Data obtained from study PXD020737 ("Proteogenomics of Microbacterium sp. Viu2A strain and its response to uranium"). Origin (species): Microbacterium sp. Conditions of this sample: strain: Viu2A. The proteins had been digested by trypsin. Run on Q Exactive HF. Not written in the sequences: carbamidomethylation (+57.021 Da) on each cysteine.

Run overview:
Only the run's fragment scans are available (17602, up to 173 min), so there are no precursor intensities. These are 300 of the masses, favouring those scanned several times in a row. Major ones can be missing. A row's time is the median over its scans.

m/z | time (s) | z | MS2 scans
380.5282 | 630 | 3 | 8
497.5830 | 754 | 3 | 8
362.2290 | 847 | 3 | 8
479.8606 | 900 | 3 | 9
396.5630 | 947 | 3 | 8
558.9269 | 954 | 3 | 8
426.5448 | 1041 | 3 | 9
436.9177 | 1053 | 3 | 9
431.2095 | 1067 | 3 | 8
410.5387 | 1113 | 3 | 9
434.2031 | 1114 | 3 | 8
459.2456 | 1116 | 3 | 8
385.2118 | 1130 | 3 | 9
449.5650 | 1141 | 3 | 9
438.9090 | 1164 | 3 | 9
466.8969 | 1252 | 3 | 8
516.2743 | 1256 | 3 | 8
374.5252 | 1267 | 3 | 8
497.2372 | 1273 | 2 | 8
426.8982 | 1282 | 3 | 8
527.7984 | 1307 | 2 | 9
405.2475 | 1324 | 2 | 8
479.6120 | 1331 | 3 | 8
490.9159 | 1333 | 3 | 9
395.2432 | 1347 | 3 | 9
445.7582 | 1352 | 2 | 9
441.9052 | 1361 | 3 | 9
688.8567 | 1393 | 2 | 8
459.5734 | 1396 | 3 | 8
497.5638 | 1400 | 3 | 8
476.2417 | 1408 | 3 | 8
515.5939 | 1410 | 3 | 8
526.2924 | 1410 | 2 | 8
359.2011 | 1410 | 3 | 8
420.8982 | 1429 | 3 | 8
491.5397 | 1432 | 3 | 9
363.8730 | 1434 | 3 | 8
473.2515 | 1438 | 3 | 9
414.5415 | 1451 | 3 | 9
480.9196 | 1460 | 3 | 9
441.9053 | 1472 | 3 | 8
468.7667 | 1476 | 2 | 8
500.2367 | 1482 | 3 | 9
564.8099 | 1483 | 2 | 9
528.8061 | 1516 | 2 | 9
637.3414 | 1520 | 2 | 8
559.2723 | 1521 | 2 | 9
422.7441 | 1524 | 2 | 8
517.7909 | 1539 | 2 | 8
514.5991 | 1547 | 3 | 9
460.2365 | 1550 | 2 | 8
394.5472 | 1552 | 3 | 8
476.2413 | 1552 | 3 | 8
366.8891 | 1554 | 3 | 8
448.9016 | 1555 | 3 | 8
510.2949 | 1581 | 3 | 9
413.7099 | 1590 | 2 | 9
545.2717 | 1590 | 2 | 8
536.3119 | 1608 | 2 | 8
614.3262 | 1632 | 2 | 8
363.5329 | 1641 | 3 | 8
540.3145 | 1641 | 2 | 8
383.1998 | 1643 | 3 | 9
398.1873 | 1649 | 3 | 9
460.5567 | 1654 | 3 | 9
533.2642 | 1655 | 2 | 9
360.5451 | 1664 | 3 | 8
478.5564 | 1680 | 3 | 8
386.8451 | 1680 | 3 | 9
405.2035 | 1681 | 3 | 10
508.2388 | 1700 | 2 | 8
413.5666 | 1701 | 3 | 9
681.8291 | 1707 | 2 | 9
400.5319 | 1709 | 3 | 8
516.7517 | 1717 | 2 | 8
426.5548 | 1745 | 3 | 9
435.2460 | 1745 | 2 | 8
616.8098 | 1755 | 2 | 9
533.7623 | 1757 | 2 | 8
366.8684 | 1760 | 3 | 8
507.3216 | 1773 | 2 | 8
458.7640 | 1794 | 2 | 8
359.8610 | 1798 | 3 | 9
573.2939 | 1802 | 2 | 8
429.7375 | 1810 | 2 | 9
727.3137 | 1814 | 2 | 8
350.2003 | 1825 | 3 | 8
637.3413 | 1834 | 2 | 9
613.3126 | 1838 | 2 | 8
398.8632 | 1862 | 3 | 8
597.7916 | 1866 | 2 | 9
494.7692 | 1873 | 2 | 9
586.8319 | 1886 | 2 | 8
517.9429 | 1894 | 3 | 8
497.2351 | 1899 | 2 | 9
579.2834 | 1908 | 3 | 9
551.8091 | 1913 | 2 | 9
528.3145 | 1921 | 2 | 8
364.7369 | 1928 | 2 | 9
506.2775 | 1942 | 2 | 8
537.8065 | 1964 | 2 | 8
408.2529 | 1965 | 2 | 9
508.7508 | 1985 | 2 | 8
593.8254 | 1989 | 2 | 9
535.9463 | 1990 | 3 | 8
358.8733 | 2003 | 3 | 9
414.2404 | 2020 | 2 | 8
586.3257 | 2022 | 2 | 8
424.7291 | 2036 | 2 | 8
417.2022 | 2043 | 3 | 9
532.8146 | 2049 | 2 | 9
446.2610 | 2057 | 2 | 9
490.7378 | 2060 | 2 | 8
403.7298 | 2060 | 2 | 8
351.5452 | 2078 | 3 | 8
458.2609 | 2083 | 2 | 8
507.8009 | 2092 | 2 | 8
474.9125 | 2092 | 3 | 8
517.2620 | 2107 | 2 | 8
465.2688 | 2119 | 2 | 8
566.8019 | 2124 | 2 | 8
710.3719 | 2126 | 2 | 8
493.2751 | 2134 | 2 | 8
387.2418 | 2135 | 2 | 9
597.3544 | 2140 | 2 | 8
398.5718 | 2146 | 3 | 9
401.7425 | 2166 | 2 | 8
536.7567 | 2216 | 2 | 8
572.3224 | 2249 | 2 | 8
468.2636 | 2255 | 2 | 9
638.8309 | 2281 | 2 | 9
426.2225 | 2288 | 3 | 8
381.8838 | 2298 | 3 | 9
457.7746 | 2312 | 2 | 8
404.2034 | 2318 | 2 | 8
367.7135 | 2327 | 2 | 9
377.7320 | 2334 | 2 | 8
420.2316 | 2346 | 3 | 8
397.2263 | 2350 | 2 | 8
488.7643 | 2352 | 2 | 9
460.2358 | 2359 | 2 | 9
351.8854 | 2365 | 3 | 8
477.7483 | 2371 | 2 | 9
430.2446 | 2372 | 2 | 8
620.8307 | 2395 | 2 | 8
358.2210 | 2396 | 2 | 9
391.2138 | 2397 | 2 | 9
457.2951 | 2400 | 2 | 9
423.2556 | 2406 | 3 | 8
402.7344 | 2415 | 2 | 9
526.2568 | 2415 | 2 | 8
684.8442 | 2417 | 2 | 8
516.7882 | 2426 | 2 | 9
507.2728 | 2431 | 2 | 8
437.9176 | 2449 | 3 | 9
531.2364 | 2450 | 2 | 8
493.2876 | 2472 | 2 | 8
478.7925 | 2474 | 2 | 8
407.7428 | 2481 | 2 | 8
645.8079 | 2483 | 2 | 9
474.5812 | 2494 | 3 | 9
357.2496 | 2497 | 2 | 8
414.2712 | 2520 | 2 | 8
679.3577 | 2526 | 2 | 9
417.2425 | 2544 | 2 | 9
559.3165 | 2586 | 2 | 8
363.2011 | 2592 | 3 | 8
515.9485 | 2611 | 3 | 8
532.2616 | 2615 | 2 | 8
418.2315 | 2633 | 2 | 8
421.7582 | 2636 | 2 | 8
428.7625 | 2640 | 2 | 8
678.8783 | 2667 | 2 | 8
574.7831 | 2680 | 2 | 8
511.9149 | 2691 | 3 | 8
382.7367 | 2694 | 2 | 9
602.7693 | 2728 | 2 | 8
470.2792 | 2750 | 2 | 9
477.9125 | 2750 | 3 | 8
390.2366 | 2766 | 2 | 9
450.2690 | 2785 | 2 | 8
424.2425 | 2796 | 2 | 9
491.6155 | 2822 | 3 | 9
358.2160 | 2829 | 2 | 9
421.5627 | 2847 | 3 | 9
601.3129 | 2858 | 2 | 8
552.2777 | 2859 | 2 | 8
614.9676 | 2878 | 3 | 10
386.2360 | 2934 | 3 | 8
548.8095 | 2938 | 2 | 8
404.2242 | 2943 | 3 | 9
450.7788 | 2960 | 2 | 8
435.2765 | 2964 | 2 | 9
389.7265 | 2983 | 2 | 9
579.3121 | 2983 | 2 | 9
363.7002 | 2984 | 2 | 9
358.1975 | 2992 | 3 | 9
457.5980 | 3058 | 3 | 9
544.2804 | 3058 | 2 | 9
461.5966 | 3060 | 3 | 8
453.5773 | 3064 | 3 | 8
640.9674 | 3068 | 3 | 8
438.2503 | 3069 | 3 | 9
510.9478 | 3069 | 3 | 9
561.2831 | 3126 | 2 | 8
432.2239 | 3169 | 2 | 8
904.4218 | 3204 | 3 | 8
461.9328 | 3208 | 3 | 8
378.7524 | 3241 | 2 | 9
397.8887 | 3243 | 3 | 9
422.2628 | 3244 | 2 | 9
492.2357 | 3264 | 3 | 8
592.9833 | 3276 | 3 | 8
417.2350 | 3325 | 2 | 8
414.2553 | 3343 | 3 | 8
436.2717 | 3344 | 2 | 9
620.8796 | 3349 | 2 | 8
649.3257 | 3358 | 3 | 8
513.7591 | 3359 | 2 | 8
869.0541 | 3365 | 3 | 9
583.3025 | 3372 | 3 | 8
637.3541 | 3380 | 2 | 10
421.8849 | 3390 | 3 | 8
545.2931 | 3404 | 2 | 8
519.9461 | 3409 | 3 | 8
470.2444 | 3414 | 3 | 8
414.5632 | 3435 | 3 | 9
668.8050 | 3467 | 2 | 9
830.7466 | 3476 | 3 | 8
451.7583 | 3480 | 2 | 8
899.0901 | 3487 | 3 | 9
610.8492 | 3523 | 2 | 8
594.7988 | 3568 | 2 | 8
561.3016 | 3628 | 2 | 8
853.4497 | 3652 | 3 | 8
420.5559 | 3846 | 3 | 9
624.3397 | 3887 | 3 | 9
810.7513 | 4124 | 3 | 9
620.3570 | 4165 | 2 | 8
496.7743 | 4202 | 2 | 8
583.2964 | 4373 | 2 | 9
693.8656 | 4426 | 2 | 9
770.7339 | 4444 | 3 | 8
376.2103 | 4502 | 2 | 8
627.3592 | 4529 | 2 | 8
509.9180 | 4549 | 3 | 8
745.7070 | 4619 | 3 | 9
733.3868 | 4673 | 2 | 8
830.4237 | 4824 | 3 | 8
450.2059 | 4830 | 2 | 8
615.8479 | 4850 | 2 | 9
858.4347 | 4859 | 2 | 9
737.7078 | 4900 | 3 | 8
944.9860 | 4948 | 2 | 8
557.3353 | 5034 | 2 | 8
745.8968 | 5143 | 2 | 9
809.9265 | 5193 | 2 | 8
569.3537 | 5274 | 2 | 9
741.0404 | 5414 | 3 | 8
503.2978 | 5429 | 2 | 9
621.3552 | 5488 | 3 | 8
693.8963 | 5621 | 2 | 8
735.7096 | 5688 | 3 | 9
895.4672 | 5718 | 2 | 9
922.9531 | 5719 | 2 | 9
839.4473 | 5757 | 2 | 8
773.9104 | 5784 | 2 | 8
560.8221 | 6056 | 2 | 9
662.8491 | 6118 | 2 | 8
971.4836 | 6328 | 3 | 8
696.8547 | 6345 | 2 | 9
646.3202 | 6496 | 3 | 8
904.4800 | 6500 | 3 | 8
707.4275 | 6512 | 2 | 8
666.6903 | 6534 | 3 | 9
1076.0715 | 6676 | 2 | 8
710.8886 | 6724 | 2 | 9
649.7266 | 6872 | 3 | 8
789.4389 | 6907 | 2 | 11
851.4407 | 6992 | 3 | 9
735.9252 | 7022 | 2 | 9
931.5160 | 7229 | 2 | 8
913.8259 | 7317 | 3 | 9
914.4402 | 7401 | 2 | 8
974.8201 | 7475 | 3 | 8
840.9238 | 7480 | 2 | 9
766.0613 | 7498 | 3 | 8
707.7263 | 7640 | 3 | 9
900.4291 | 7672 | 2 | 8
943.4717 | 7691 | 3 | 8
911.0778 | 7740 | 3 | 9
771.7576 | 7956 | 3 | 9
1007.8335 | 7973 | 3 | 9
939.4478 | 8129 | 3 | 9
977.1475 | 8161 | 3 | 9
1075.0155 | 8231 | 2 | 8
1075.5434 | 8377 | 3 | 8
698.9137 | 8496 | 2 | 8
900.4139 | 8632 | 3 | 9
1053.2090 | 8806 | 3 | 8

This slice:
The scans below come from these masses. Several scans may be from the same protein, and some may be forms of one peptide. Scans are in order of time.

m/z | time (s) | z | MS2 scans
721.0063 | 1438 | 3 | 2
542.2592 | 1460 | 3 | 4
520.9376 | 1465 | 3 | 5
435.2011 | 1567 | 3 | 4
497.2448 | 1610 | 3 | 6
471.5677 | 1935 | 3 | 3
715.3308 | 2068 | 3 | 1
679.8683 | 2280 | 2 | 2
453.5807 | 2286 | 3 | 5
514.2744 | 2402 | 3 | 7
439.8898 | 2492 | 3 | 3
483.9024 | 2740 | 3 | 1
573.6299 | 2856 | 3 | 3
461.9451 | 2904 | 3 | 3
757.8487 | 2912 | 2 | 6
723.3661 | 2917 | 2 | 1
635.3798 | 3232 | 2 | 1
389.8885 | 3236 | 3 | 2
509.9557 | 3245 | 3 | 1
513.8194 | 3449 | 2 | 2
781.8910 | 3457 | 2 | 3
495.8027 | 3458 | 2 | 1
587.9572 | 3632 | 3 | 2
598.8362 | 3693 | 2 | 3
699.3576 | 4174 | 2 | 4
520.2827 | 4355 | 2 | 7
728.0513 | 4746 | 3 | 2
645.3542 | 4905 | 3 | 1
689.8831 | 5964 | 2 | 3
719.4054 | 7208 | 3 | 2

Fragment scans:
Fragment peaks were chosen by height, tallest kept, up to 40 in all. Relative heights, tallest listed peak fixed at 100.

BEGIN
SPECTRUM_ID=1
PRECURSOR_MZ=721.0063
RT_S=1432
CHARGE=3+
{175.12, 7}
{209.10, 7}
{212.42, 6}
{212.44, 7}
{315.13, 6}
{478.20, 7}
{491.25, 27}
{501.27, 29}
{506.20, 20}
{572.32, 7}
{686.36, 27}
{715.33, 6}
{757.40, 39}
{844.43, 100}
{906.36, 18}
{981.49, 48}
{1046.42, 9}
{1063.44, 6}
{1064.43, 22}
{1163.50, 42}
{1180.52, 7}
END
Likeliest peptide: QGEAHLDGDSAVHSANAPQTR 90%
From: DUF5302 domain-containing protein (NMQ05_10385, A0ACD4B241, Microbacterium maritypicum)
Fragment ions: [(175.12, "y1"), (501.27, "y4"), (572.32, "y5"), (686.36, "y6"), (757.40, "y7"), (844.43, "y8"), (981.49, "y9"), (491.25, "y9(2+)"), (315.13, "b3"), (1180.52, "b12"), (506.20, "b5-17"), (906.36, "b9-17"), (1063.44, "b11-18"), (1064.43, "b11-17"), (1163.50, "b12-17"), (715.33, "precursor-17(3+)"), (209.10, "int. AH")]

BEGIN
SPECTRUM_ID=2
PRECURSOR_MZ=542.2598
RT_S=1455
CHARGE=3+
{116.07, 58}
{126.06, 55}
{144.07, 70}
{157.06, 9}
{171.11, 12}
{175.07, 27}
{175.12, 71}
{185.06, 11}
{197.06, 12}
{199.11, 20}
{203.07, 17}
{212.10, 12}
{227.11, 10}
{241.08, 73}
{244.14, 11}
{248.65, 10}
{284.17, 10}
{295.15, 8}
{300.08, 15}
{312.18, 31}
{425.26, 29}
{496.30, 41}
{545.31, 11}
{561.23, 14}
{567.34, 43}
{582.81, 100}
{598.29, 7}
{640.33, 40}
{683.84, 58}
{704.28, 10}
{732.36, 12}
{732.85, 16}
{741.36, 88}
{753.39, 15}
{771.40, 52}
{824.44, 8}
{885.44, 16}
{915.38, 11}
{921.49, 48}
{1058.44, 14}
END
Likeliest peptide: [+42.0106]-TDSDSRPAGEAAIHR 99%
From: FHA domain-containing protein (NMQ05_07060, A0ACD4B9E2, Microbacterium maritypicum)
Fragment ions: [(175.12, "y1"), (312.18, "y2"), (425.26, "y3"), (496.30, "y4"), (248.65, "y4(2+)"), (567.34, "y5"), (284.17, "y5(2+)"), (753.39, "y7"), (824.44, "y8"), (921.49, "y9"), (582.81, "y11(2+)"), (640.33, "y12(2+)"), (683.84, "y13(2+)"), (741.36, "y14(2+)"), (144.07, "b1"), (704.28, "b6"), (1058.44, "b10"), (295.15, "y2-17"), (732.36, "y14-18(2+)"), (732.85, "y14-17(2+)"), (241.08, "b2-18"), (116.07, "a1"), (175.07, "int. DS-28"), (185.06, "int. DS-18"), (203.07, "int. DS"), (244.14, "int. SR")]

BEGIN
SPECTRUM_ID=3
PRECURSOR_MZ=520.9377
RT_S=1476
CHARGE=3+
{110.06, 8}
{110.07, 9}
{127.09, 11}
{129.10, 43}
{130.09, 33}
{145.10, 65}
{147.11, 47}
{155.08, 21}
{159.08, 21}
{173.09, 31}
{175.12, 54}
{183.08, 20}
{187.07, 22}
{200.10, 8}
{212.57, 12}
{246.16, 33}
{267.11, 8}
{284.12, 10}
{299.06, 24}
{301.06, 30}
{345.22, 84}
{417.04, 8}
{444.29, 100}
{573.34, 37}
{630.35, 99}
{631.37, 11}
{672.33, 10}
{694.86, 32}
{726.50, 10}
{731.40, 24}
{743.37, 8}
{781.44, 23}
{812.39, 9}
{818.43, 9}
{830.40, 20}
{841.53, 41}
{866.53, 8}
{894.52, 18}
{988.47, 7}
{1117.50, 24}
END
Likeliest peptide: ATEVRDASTGEVVAR 99%
From: Phenylacetic acid degradation bifunctional protein PaaZ (paaZ, A0AAD3X1Q4, Microbacterium maritypicum)
Fragment ions: [(175.12, "y1"), (246.16, "y2"), (345.22, "y3"), (444.29, "y4"), (573.34, "y5"), (630.35, "y6"), (731.40, "y7"), (818.43, "y8"), (694.86, "y13(2+)"), (173.09, "b2"), (672.33, "b6"), (743.37, "b7"), (830.40, "b8"), (988.47, "b10"), (1117.50, "b11"), (155.08, "b2-18"), (284.12, "b3-18"), (812.39, "b8-18"), (145.10, "a2"), (159.08, "int. AS"), (187.07, "int. DA")]

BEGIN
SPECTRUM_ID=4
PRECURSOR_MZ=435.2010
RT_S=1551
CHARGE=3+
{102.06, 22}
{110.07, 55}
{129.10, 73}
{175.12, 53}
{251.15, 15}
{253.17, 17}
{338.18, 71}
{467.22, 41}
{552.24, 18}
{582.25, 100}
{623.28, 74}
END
Likeliest peptide: IHEDGAVDEYR 99%
From: Metal-dependent hydrolase (F6W70_06660, A0AAD3X4S2, Microbacterium maritypicum)
Fragment ions: [(175.12, "y1"), (338.18, "y2"), (467.22, "y3"), (582.25, "y4"), (251.15, "b2"), (552.24, "b5"), (623.28, "b6"), (102.06, "immonium E"), (110.07, "immonium H")]

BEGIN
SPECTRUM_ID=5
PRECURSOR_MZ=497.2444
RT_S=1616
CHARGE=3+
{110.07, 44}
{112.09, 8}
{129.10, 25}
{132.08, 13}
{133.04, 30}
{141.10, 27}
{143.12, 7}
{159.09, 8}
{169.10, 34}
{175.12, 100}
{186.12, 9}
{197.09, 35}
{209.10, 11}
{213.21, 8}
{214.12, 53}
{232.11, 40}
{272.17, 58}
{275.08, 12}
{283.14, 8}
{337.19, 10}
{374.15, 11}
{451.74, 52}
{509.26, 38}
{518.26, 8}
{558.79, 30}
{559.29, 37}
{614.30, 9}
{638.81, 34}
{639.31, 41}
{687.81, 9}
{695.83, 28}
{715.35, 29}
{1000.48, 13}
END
Likeliest peptide: VNCVDGITANRDR 99%
From: Aspartate ammonia-lyase (aspA, A0A4Y4B858, Microbacterium maritypicum)
Fragment ions: [(175.12, "y1"), (451.74, "y8(2+)"), (509.26, "y9(2+)"), (558.79, "y10(2+)"), (638.81, "y11(2+)"), (695.83, "y12(2+)"), (214.12, "b2"), (374.15, "b3"), (614.30, "y5-17"), (715.35, "y6-17"), (1000.48, "y9-17"), (197.09, "b2-17"), (186.12, "a2"), (275.08, "int. NC"), (112.09, "immonium R-17"), (133.04, "immonium C(cam)"), (639.31, "y11(2+) iso1")]

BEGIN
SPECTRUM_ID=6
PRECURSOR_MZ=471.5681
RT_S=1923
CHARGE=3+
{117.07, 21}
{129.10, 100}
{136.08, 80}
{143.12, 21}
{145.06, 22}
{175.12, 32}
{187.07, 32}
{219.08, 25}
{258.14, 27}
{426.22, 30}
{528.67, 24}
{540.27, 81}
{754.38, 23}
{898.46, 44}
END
Likeliest peptide: SGLADAGSTLNGGHR 99%
From: 2-oxoisovalerate dehydrogenase subunit alpha (MLI01_12640, A0A4Y4B6F8, Microbacterium maritypicum)
Fragment ions: [(175.12, "y1"), (426.22, "y4"), (540.27, "y5"), (754.38, "y7"), (898.46, "y9"), (145.06, "b2"), (258.14, "b3"), (117.07, "a2"), (187.07, "int. AD")]

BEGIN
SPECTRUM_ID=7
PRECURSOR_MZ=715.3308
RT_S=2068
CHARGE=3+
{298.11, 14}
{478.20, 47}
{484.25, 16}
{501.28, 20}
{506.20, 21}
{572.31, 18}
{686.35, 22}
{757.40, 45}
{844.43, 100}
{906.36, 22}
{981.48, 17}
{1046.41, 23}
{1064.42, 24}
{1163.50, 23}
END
Against scan 1, the neutral mass is about 17.03 Da lighter. The peaks in common include scan 1's y4, y5, y6, y7, y8 and y9. Shifted by that mass: that scan's b3 to 298.11, b12 to 1163.50.
Likeliest peptide: [-17.0265]-QGEAHLDGDSAVHSANAPQTR 99%
From: DUF5302 domain-containing protein (NMQ05_10385, A0ACD4B241, Microbacterium maritypicum)
Fragment ions: [(501.28, "y4"), (572.31, "y5"), (686.35, "y6"), (757.40, "y7"), (844.43, "y8"), (981.48, "y9"), (298.11, "b3"), (506.20, "b5"), (906.36, "b9"), (1064.42, "b11"), (1163.50, "b12"), (484.25, "y4-17"), (1046.41, "b11-18"), (478.20, "a5")]

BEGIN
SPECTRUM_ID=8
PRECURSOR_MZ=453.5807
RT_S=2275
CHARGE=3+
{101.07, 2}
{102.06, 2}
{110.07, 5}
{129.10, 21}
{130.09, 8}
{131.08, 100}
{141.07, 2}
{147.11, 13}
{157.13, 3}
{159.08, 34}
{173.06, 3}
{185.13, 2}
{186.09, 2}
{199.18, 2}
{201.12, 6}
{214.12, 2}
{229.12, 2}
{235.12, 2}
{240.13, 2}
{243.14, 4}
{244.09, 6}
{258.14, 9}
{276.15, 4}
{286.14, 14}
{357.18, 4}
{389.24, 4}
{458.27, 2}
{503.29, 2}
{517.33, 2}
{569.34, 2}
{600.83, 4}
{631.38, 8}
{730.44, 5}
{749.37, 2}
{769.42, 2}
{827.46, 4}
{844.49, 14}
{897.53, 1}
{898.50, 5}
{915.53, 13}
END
Likeliest peptide: SAGDLANVNKLEK 99%
From: Superoxide dismutase (MLI01_15220, A0A4Y4B8U6, Microbacterium maritypicum)
Fragment ions: [(147.11, "y1"), (276.15, "y2"), (389.24, "y3"), (517.33, "y4"), (631.38, "y5"), (730.44, "y6"), (844.49, "y7"), (915.53, "y8"), (458.27, "y8(2+)"), (600.83, "y11(2+)"), (159.08, "b2"), (129.10, "y1-18"), (130.09, "y1-17"), (258.14, "y2-18"), (827.46, "y7-17"), (898.50, "y8-17"), (141.07, "b2-18"), (131.08, "a2"), (157.13, "int. LA-28"), (173.06, "int. GD"), (185.13, "int. LA"), (186.09, "int. AN"), (201.12, "int. DL-28"), (214.12, "int. NV"), (229.12, "int. DL"), (243.14, "int. NK"), (244.09, "int. AGD"), (286.14, "int. GDL"), (357.18, "int. AGDL"), (102.06, "immonium E")]

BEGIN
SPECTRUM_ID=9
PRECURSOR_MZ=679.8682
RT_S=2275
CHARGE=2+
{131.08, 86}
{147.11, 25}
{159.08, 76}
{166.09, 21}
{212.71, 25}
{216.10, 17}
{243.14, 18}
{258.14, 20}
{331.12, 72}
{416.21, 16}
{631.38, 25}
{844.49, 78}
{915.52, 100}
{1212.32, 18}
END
The same neutral mass as scan 8, in a different charge state and at about the same time. The peaks in common include that scan's b2, y1, y5, y7 and y8.
Likeliest peptide: SAGDLANVNKLEK 99%
From: Superoxide dismutase (MLI01_15220, A0A4Y4B8U6, Microbacterium maritypicum)
Fragment ions: [(147.11, "y1"), (631.38, "y5"), (844.49, "y7"), (915.52, "y8"), (159.08, "b2"), (216.10, "b3"), (331.12, "b4"), (258.14, "y2-18"), (131.08, "a2"), (243.14, "int. NK")]

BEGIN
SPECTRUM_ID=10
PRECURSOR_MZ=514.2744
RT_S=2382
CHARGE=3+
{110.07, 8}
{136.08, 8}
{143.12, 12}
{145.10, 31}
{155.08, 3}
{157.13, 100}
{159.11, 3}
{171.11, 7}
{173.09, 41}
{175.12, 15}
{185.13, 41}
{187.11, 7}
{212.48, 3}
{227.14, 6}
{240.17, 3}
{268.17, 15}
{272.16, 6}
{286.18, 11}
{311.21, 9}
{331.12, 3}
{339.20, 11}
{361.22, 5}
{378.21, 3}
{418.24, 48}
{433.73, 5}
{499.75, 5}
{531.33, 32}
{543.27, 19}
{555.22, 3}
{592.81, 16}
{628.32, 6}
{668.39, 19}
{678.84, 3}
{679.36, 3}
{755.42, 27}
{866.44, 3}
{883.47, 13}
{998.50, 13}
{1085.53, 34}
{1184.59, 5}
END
Likeliest peptide: ALTAVSDQSHIGSVR 99%
From: Ribonucleoside-diphosphate reductase (nrdE, A0AAJ5VEI5, Microbacterium maritypicum)
Fragment ions: [(175.12, "y1"), (361.22, "y3"), (418.24, "y4"), (531.33, "y5"), (668.39, "y6"), (755.42, "y7"), (378.21, "y7(2+)"), (883.47, "y8"), (998.50, "y9"), (499.75, "y9(2+)"), (1085.53, "y10"), (543.27, "y10(2+)"), (1184.59, "y11"), (592.81, "y11(2+)"), (628.32, "y12(2+)"), (678.84, "y13(2+)"), (185.13, "b2"), (286.18, "b3"), (866.44, "y8-17"), (433.73, "y8-17(2+)"), (268.17, "b3-18"), (339.20, "b4-18"), (157.13, "a2"), (143.12, "int. AV-28"), (145.10, "int. TA-28"), (155.08, "int. TA-18"), (159.11, "int. VS-28"), (171.11, "int. AV"), (173.09, "int. TA"), (187.11, "int. VS"), (272.16, "int. TAV"), (331.12, "int. SDQ"), (110.07, "immonium H")]

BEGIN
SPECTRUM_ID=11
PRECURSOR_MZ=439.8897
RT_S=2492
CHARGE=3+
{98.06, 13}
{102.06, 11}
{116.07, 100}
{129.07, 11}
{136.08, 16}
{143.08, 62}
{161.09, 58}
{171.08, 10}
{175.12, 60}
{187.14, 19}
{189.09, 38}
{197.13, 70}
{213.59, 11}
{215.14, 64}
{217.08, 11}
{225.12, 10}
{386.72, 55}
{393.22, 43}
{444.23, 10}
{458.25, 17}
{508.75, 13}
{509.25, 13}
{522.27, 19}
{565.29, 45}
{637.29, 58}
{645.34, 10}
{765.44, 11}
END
Likeliest peptide: STLEDGRTPWR 99%
From: Valine--tRNA ligase (valS, A0AAD3X5E4, Microbacterium maritypicum)
Fragment ions: [(175.12, "y1"), (458.25, "y3"), (386.72, "y6(2+)"), (444.23, "y7(2+)"), (508.75, "y8(2+)"), (565.29, "y9(2+)"), (189.09, "b2"), (171.08, "b2-18"), (161.09, "a2"), (102.06, "immonium E"), (509.25, "y8(2+) iso1")]

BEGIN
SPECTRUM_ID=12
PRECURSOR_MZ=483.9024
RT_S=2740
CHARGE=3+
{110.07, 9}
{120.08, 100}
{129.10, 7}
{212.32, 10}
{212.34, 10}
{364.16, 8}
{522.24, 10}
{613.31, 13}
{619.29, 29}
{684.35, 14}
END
Likeliest peptide: AYHVAAAFPSACGK 90%
From: Phosphoenolpyruvate carboxykinase [GTP] (pckG, A0AAD3X5A3, Microbacterium maritypicum)
Fragment ions: [(364.16, "y3"), (522.24, "y5"), (619.29, "y6"), (613.31, "b6"), (684.35, "b7"), (129.10, "y1-18"), (110.07, "immonium H"), (120.08, "immonium F")]

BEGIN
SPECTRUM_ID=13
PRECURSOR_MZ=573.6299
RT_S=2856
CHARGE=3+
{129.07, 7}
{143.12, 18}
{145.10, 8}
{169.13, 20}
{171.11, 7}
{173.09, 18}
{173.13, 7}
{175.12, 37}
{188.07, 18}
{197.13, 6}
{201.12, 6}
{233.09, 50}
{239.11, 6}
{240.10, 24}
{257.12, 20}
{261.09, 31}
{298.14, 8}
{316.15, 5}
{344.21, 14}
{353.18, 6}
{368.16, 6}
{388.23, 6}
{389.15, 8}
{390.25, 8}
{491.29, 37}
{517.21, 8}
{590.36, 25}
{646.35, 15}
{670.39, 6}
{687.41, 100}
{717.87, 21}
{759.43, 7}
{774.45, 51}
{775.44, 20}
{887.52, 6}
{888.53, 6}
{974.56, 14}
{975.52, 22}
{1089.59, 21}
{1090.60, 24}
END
Likeliest peptide: MEQQIDSLSPVTSKR 99%
From: Polyribonucleotide nucleotidyltransferase (pnp, A0A4Y4B6L8, Microbacterium maritypicum)
Fragment ions: [(175.12, "y1"), (390.25, "y3"), (491.29, "y4"), (590.36, "y5"), (687.41, "y6"), (344.21, "y6(2+)"), (774.45, "y7"), (887.52, "y8"), (974.56, "y9"), (1089.59, "y10"), (261.09, "b2"), (389.15, "b3"), (517.21, "b4"), (670.39, "y6-17"), (233.09, "a2"), (169.13, "int. PV-28"), (173.13, "int. SL-28"), (197.13, "int. PV"), (201.12, "int. SL"), (257.12, "int. QQ"), (298.14, "int. IDS-18"), (316.15, "int. IDS"), (888.53, "y8 iso1"), (1090.60, "y10 iso1")]

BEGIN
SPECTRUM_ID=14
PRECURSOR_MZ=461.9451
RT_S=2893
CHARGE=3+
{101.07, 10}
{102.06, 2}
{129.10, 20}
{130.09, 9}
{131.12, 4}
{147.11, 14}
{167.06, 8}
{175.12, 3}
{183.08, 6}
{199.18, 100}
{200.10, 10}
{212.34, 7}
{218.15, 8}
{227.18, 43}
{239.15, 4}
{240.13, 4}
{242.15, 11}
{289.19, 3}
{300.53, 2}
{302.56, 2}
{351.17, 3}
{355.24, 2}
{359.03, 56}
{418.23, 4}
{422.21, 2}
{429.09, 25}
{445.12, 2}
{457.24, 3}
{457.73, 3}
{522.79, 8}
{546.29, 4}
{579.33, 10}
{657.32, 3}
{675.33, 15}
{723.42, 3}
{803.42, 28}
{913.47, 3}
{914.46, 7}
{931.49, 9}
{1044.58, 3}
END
Likeliest peptide: LLLLQKEQEAAK 99%
From: Peptide chain release factor 2 (prfB, A0ACD4BA32, Microbacterium maritypicum)
Fragment ions: [(147.11, "y1"), (218.15, "y2"), (289.19, "y3"), (418.23, "y4"), (546.29, "y5"), (675.33, "y6"), (803.42, "y7"), (931.49, "y8"), (1044.58, "y9"), (522.79, "y9(2+)"), (579.33, "y10(2+)"), (227.18, "b2"), (129.10, "y1-18"), (130.09, "y1-17"), (657.32, "y6-18"), (913.47, "y8-18"), (914.46, "y8-17"), (457.24, "y8-18(2+)"), (457.73, "y8-17(2+)"), (199.18, "a2"), (242.15, "int. LQ"), (355.24, "int. LLQ"), (101.07, "immonium Q"), (102.06, "immonium E")]

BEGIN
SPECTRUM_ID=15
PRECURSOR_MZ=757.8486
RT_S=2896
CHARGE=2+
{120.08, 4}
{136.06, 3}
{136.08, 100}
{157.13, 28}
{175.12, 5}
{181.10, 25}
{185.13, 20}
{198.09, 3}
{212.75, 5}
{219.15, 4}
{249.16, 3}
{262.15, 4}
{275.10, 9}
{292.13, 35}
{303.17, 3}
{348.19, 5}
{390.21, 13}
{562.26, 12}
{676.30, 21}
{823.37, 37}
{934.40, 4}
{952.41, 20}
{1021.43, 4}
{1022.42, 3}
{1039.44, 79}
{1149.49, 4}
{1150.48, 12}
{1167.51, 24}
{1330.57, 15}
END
Likeliest peptide: ALYQSEFNGDQSR 99%
From: Uncharacterized protein (NMQ05_09175, A0ACD4BBW7, Microbacterium maritypicum)
Fragment ions: [(175.12, "y1"), (262.15, "y2"), (390.21, "y3"), (562.26, "y5"), (676.30, "y6"), (823.37, "y7"), (952.41, "y8"), (1039.44, "y9"), (1167.51, "y10"), (1330.57, "y11"), (185.13, "b2"), (348.19, "b3"), (934.40, "y8-18"), (1021.43, "y9-18"), (1022.42, "y9-17"), (1149.49, "y10-18"), (1150.48, "y10-17"), (157.13, "a2"), (292.13, "int. YQ"), (120.08, "immonium F"), (136.08, "immonium Y")]

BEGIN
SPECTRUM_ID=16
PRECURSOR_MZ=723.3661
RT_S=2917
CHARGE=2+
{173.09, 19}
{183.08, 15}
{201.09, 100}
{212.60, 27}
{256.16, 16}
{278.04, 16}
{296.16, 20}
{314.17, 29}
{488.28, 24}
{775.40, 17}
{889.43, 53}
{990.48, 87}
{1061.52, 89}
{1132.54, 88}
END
Likeliest peptide: EALAATNTADLAER 99%
From: ABC transporter ATP-binding protein (PWF71_01600, A0AAJ6AQL0, Microbacterium maritypicum)
Fragment ions: [(488.28, "y4"), (775.40, "y7"), (889.43, "y8"), (990.48, "y9"), (1061.52, "y10"), (1132.54, "y11"), (201.09, "b2"), (314.17, "b3"), (183.08, "b2-18"), (296.16, "b3-18"), (173.09, "a2")]

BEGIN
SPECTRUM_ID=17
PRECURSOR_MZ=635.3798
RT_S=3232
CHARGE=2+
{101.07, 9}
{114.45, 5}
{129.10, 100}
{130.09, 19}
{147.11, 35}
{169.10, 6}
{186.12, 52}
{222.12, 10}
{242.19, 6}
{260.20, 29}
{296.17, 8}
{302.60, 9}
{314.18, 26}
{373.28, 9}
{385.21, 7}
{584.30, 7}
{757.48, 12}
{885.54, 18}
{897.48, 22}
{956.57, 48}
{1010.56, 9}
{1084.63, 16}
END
Likeliest peptide: GKQAQEALAILK 99%
From: 50S ribosomal protein L22 (rplV, A0ACD4B4S6, Microbacterium maritypicum)
Fragment ions: [(147.11, "y1"), (260.20, "y2"), (373.28, "y3"), (757.48, "y7"), (885.54, "y8"), (956.57, "y9"), (1084.63, "y10"), (186.12, "b2"), (314.18, "b3"), (385.21, "b4"), (897.48, "b9"), (1010.56, "b10"), (129.10, "y1-18"), (130.09, "y1-17"), (242.19, "y2-18"), (169.10, "b2-17"), (296.17, "b3-18"), (101.07, "immonium Q")]

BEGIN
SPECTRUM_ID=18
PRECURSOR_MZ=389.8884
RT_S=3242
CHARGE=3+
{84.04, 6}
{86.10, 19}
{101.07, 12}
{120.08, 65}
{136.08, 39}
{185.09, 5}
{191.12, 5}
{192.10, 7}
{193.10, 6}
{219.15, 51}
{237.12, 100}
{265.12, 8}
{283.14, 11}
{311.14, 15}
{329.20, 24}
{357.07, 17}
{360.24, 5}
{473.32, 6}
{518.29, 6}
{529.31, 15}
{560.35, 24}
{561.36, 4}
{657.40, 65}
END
Likeliest peptide: TYFVPSLGRK 99%
From: 50S ribosomal protein L28 (rpmB, A0ACD4B566, Microbacterium maritypicum)
Fragment ions: [(360.24, "y3"), (473.32, "y4"), (560.35, "y5"), (657.40, "y6"), (329.20, "y6(2+)"), (265.12, "b2"), (237.12, "a2"), (185.09, "int. PS"), (283.14, "int. YF-28"), (311.14, "int. YF"), (86.10, "immonium L/I"), (120.08, "immonium F"), (136.08, "immonium Y")]

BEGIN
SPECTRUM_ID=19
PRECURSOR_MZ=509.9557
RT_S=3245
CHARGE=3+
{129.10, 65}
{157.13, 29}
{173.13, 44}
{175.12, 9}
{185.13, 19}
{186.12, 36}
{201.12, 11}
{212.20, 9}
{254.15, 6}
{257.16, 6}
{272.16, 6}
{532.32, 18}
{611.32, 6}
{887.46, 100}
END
Likeliest peptide: LATVAGKPEEPIFR 90%
From: HAD-IIA family hydrolase (NMQ05_06760, A0ACD4BAA3, Microbacterium maritypicum)
Fragment ions: [(175.12, "y1"), (532.32, "y4"), (887.46, "y7"), (185.13, "b2"), (157.13, "a2"), (173.13, "int. TV-28"), (186.12, "int. GK"), (201.12, "int. TV"), (254.15, "int. ATV-18"), (257.16, "int. AGK"), (272.16, "int. ATV")]

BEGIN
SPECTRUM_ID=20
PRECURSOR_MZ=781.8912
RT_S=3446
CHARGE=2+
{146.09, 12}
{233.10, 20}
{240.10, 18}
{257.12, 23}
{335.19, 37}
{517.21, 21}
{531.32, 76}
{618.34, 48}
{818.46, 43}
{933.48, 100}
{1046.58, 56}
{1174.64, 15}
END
Relative to scan 13, the neutral mass is about 156.10 Da lighter. The peaks in common include that scan's b4. Moved by the same mass: that scan's y4 to 335.19 (y3 here), y6 to 531.32 (y5 here), y7 to 618.34 (y6 here), y9 to 818.46 (y8 here), y10 to 933.48 (y9 here).
Likeliest peptide: MEQQIDSLSPVTSK 99%
From: Polyribonucleotide nucleotidyltransferase (pnp, A0A4Y4B6L8, Microbacterium maritypicum)
Fragment ions: [(335.19, "y3"), (531.32, "y5"), (618.34, "y6"), (818.46, "y8"), (933.48, "y9"), (1046.58, "y10"), (1174.64, "y11"), (517.21, "b4"), (233.10, "a2"), (257.12, "int. QQ")]

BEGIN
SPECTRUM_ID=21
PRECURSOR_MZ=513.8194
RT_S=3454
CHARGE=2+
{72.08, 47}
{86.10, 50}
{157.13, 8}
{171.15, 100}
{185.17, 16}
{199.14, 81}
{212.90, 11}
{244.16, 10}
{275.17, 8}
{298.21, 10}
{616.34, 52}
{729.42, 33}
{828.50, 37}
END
Likeliest peptide: VVVLGLNGAGK 90%
From: ABC-F family ATP-binding cassette domain-containing protein (PWF71_07410, A0AAJ6AQM1, Microbacterium maritypicum)
Fragment ions: [(275.17, "y3"), (616.34, "y7"), (729.42, "y8"), (828.50, "y9"), (199.14, "b2"), (298.21, "b3"), (171.15, "a2"), (72.08, "immonium V"), (86.10, "immonium L/I")]

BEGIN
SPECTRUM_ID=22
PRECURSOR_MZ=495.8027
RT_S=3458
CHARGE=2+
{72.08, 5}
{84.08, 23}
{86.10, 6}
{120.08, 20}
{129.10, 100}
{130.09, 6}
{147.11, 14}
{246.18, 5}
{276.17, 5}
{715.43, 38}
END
Likeliest peptide: FKGLEGLVK 90%
From: Dihydrolipoyl dehydrogenase (pdhD, A0A4Y4B627, Microbacterium maritypicum)
Fragment ions: [(147.11, "y1"), (246.18, "y2"), (715.43, "y7"), (276.17, "b2"), (129.10, "y1-18"), (130.09, "y1-17"), (72.08, "immonium V"), (84.08, "immonium K-17"), (86.10, "immonium L/I"), (120.08, "immonium F")]

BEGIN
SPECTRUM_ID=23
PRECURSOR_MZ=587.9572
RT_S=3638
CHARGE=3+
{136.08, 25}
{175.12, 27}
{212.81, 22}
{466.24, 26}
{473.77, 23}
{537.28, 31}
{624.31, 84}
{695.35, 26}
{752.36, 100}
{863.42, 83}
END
Likeliest peptide: YRELETAFGASAYQR 99%
From: Phosphoglucomutase (Alpha-D-glucose-1,6-bisphosphate-dependent) (pgm, A0ACD4B4C6, Microbacterium maritypicum)
Fragment ions: [(175.12, "y1"), (466.24, "y3"), (537.28, "y4"), (624.31, "y5"), (695.35, "y6"), (752.36, "y7"), (863.42, "b7"), (136.08, "immonium Y")]

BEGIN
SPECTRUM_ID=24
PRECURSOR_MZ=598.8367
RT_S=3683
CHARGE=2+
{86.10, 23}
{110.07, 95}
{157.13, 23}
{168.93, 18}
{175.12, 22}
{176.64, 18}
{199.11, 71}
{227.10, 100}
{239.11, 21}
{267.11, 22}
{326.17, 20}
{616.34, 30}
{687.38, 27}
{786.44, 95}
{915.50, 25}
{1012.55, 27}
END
Likeliest peptide: ALPEVAVQVDR 99%
From: Trehalose 6-phosphate phosphatase (otsB, A0AAD3X4K7, Microbacterium maritypicum)
Fragment ions: [(175.12, "y1"), (616.34, "y5"), (687.38, "y6"), (786.44, "y7"), (915.50, "y8"), (1012.55, "y9"), (157.13, "a2"), (199.11, "int. PE-28"), (227.10, "int. PE"), (326.17, "int. PEV"), (86.10, "immonium L/I")]

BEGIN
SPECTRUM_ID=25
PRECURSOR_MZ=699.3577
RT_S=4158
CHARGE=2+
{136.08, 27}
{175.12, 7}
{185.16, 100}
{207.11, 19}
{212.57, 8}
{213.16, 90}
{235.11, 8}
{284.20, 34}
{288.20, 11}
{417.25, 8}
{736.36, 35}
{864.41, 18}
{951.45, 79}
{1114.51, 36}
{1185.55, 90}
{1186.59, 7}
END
Likeliest peptide: IVAYSQGFDEIR 99%
From: 6-phosphogluconate dehydrogenase, decarboxylating (gnd, A0A4Y4B400, Microbacterium maritypicum)
Fragment ions: [(175.12, "y1"), (288.20, "y2"), (417.25, "y3"), (736.36, "y6"), (864.41, "y7"), (951.45, "y8"), (1114.51, "y9"), (1185.55, "y10"), (213.16, "b2"), (284.20, "b3"), (185.16, "a2"), (207.11, "int. AY-28"), (235.11, "int. AY"), (136.08, "immonium Y")]

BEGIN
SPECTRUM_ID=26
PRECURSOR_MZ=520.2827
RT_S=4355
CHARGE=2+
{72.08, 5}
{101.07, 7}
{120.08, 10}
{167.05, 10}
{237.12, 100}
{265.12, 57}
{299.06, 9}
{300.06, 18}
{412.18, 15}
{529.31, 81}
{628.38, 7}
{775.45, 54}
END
Likeliest peptide: TYFVPSLGR 90%
From: 50S ribosomal protein L28 (rpmB, A0ACD4B566, Microbacterium maritypicum)
Fragment ions: [(529.31, "y5"), (628.38, "y6"), (775.45, "y7"), (265.12, "b2"), (412.18, "b3"), (237.12, "a2"), (72.08, "immonium V"), (120.08, "immonium F")]

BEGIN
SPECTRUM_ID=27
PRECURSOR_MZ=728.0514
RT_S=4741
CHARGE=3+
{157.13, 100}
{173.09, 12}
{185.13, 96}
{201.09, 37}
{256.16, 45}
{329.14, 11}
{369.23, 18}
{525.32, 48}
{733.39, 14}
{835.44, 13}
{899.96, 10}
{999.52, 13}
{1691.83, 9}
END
Likeliest peptide: ALAEQGFGGILGVGQGSDRPPR 90%
From: Probable cytosol aminopeptidase (pepA, A0AAJ5VE59, Microbacterium maritypicum)
Fragment ions: [(369.23, "y3"), (525.32, "y4"), (733.39, "y15(2+)"), (835.44, "y17(2+)"), (185.13, "b2"), (256.16, "b3"), (157.13, "a2"), (173.09, "int. AE-28"), (201.09, "int. AE"), (329.14, "int. AEQ")]

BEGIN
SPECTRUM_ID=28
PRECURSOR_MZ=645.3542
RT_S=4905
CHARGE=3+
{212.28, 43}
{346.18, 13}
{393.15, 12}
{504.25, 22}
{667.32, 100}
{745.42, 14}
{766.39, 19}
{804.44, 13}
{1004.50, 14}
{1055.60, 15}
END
Likeliest peptide: LVKGFEAPVNLVYSAGNR 90%
From: Type I glutamate--ammonia ligase (glnA, A0ACD4BAB0, Microbacterium maritypicum)
Fragment ions: [(346.18, "y3"), (504.25, "y5"), (667.32, "y6"), (766.39, "y7"), (745.42, "b7"), (1055.60, "b10")]

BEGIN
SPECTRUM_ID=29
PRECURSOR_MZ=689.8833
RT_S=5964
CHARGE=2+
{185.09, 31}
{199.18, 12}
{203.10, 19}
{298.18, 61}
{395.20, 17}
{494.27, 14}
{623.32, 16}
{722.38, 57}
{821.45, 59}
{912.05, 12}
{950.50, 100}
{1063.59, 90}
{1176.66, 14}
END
Likeliest peptide: TTILEVVEVGYR 99%
From: Protein GrpE (grpE, A0AAJ5VAQ6, Microbacterium maritypicum)
Fragment ions: [(395.20, "y3"), (494.27, "y4"), (623.32, "y5"), (722.38, "y6"), (821.45, "y7"), (950.50, "y8"), (1063.59, "y9"), (1176.66, "y10"), (203.10, "b2"), (185.09, "b2-18"), (298.18, "b3-18")]

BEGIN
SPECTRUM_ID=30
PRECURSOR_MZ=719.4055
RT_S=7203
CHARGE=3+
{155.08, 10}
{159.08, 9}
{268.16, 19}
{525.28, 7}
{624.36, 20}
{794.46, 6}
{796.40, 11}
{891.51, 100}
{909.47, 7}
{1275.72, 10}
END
Likeliest peptide: TGVPGLWAVGDIVPGLQLAHR 90%
From: Dihydrolipoyl dehydrogenase (pdhD, A0A4Y4B627, Microbacterium maritypicum)
Fragment ions: [(624.36, "y5"), (794.46, "y7"), (891.51, "y8"), (1275.72, "y12"), (159.08, "b2"), (155.08, "int. PG"), (268.16, "int. PGL")]

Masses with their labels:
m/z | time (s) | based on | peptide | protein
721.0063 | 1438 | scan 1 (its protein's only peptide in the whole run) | QGEAHLDGDSAVHSANAPQTR | DUF5302 domain-containing protein (A0ACD4B241) (rests on one peptide)
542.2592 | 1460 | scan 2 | [+42.0106]-TDSDSRPAGEAAIHR | FHA domain-containing protein (A0ACD4B9E2)
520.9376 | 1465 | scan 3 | ATEVRDASTGEVVAR | paaZ
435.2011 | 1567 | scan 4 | IHEDGAVDEYR | Metal-dependent hydrolase (A0AAD3X4S2)
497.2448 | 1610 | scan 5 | VNCVDGITANRDR | aspA
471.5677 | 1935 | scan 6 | SGLADAGSTLNGGHR | 2-oxoisovalerate dehydrogenase subunit alpha (A0A4Y4B6F8)
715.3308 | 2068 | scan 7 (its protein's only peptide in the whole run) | [-17.0265]-QGEAHLDGDSAVHSANAPQTR | DUF5302 domain-containing protein (A0ACD4B241) (rests on one peptide)
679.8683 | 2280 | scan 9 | SAGDLANVNKLEK | Superoxide dismutase (A0A4Y4B8U6)
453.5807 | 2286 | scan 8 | SAGDLANVNKLEK | Superoxide dismutase (A0A4Y4B8U6)
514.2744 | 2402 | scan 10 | ALTAVSDQSHIGSVR | nrdE
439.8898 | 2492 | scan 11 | STLEDGRTPWR | valS
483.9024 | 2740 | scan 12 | AYHVAAAFPSACGK | pckG
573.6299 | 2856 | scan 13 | MEQQIDSLSPVTSKR | pnp
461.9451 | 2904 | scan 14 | LLLLQKEQEAAK | prfB
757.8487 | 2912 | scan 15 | ALYQSEFNGDQSR | Uncharacterized protein (A0ACD4BBW7)
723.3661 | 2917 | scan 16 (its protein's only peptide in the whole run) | EALAATNTADLAER | ABC transporter ATP-binding protein (A0AAJ6AQL0) (rests on one peptide)
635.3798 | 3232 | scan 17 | GKQAQEALAILK | rplV
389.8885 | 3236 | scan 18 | TYFVPSLGRK | rpmB
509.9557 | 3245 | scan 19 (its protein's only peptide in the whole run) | LATVAGKPEEPIFR | HAD-IIA family hydrolase (A0ACD4BAA3) (rests on one peptide)
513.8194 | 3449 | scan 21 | VVVLGLNGAGK | ABC-F family ATP-binding cassette domain-containing protein (A0AAJ6AQM1)
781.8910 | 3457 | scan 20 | MEQQIDSLSPVTSK | pnp
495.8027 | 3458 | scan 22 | FKGLEGLVK | pdhD
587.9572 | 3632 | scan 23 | YRELETAFGASAYQR | pgm
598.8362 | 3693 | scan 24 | ALPEVAVQVDR | otsB
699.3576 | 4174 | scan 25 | IVAYSQGFDEIR | gnd
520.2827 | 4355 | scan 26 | TYFVPSLGR | rpmB
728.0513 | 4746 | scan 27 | ALAEQGFGGILGVGQGSDRPPR | pepA
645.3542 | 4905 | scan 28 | LVKGFEAPVNLVYSAGNR | glnA
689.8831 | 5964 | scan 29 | TTILEVVEVGYR | grpE
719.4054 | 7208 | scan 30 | TGVPGLWAVGDIVPGLQLAHR | pdhD

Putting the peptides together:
- Scans 13 and 20: 2 peptides of Polyribonucleotide nucleotidyltransferase (pnp, A0A4Y4B6L8, Microbacterium maritypicum). These scans cover residues 402-416 of its 758 residues.
- Scans 18 and 26: 2 peptides of 50S ribosomal protein L28 (rpmB, A0ACD4B566, Microbacterium maritypicum). These scans cover residues 37-46 of its 78 residues.
- Scans 22 and 30: 2 peptides of Dihydrolipoyl dehydrogenase (pdhD, A0A4Y4B627, Microbacterium maritypicum). These scans cover residues 96-104 and 292-312 of its 457 residues.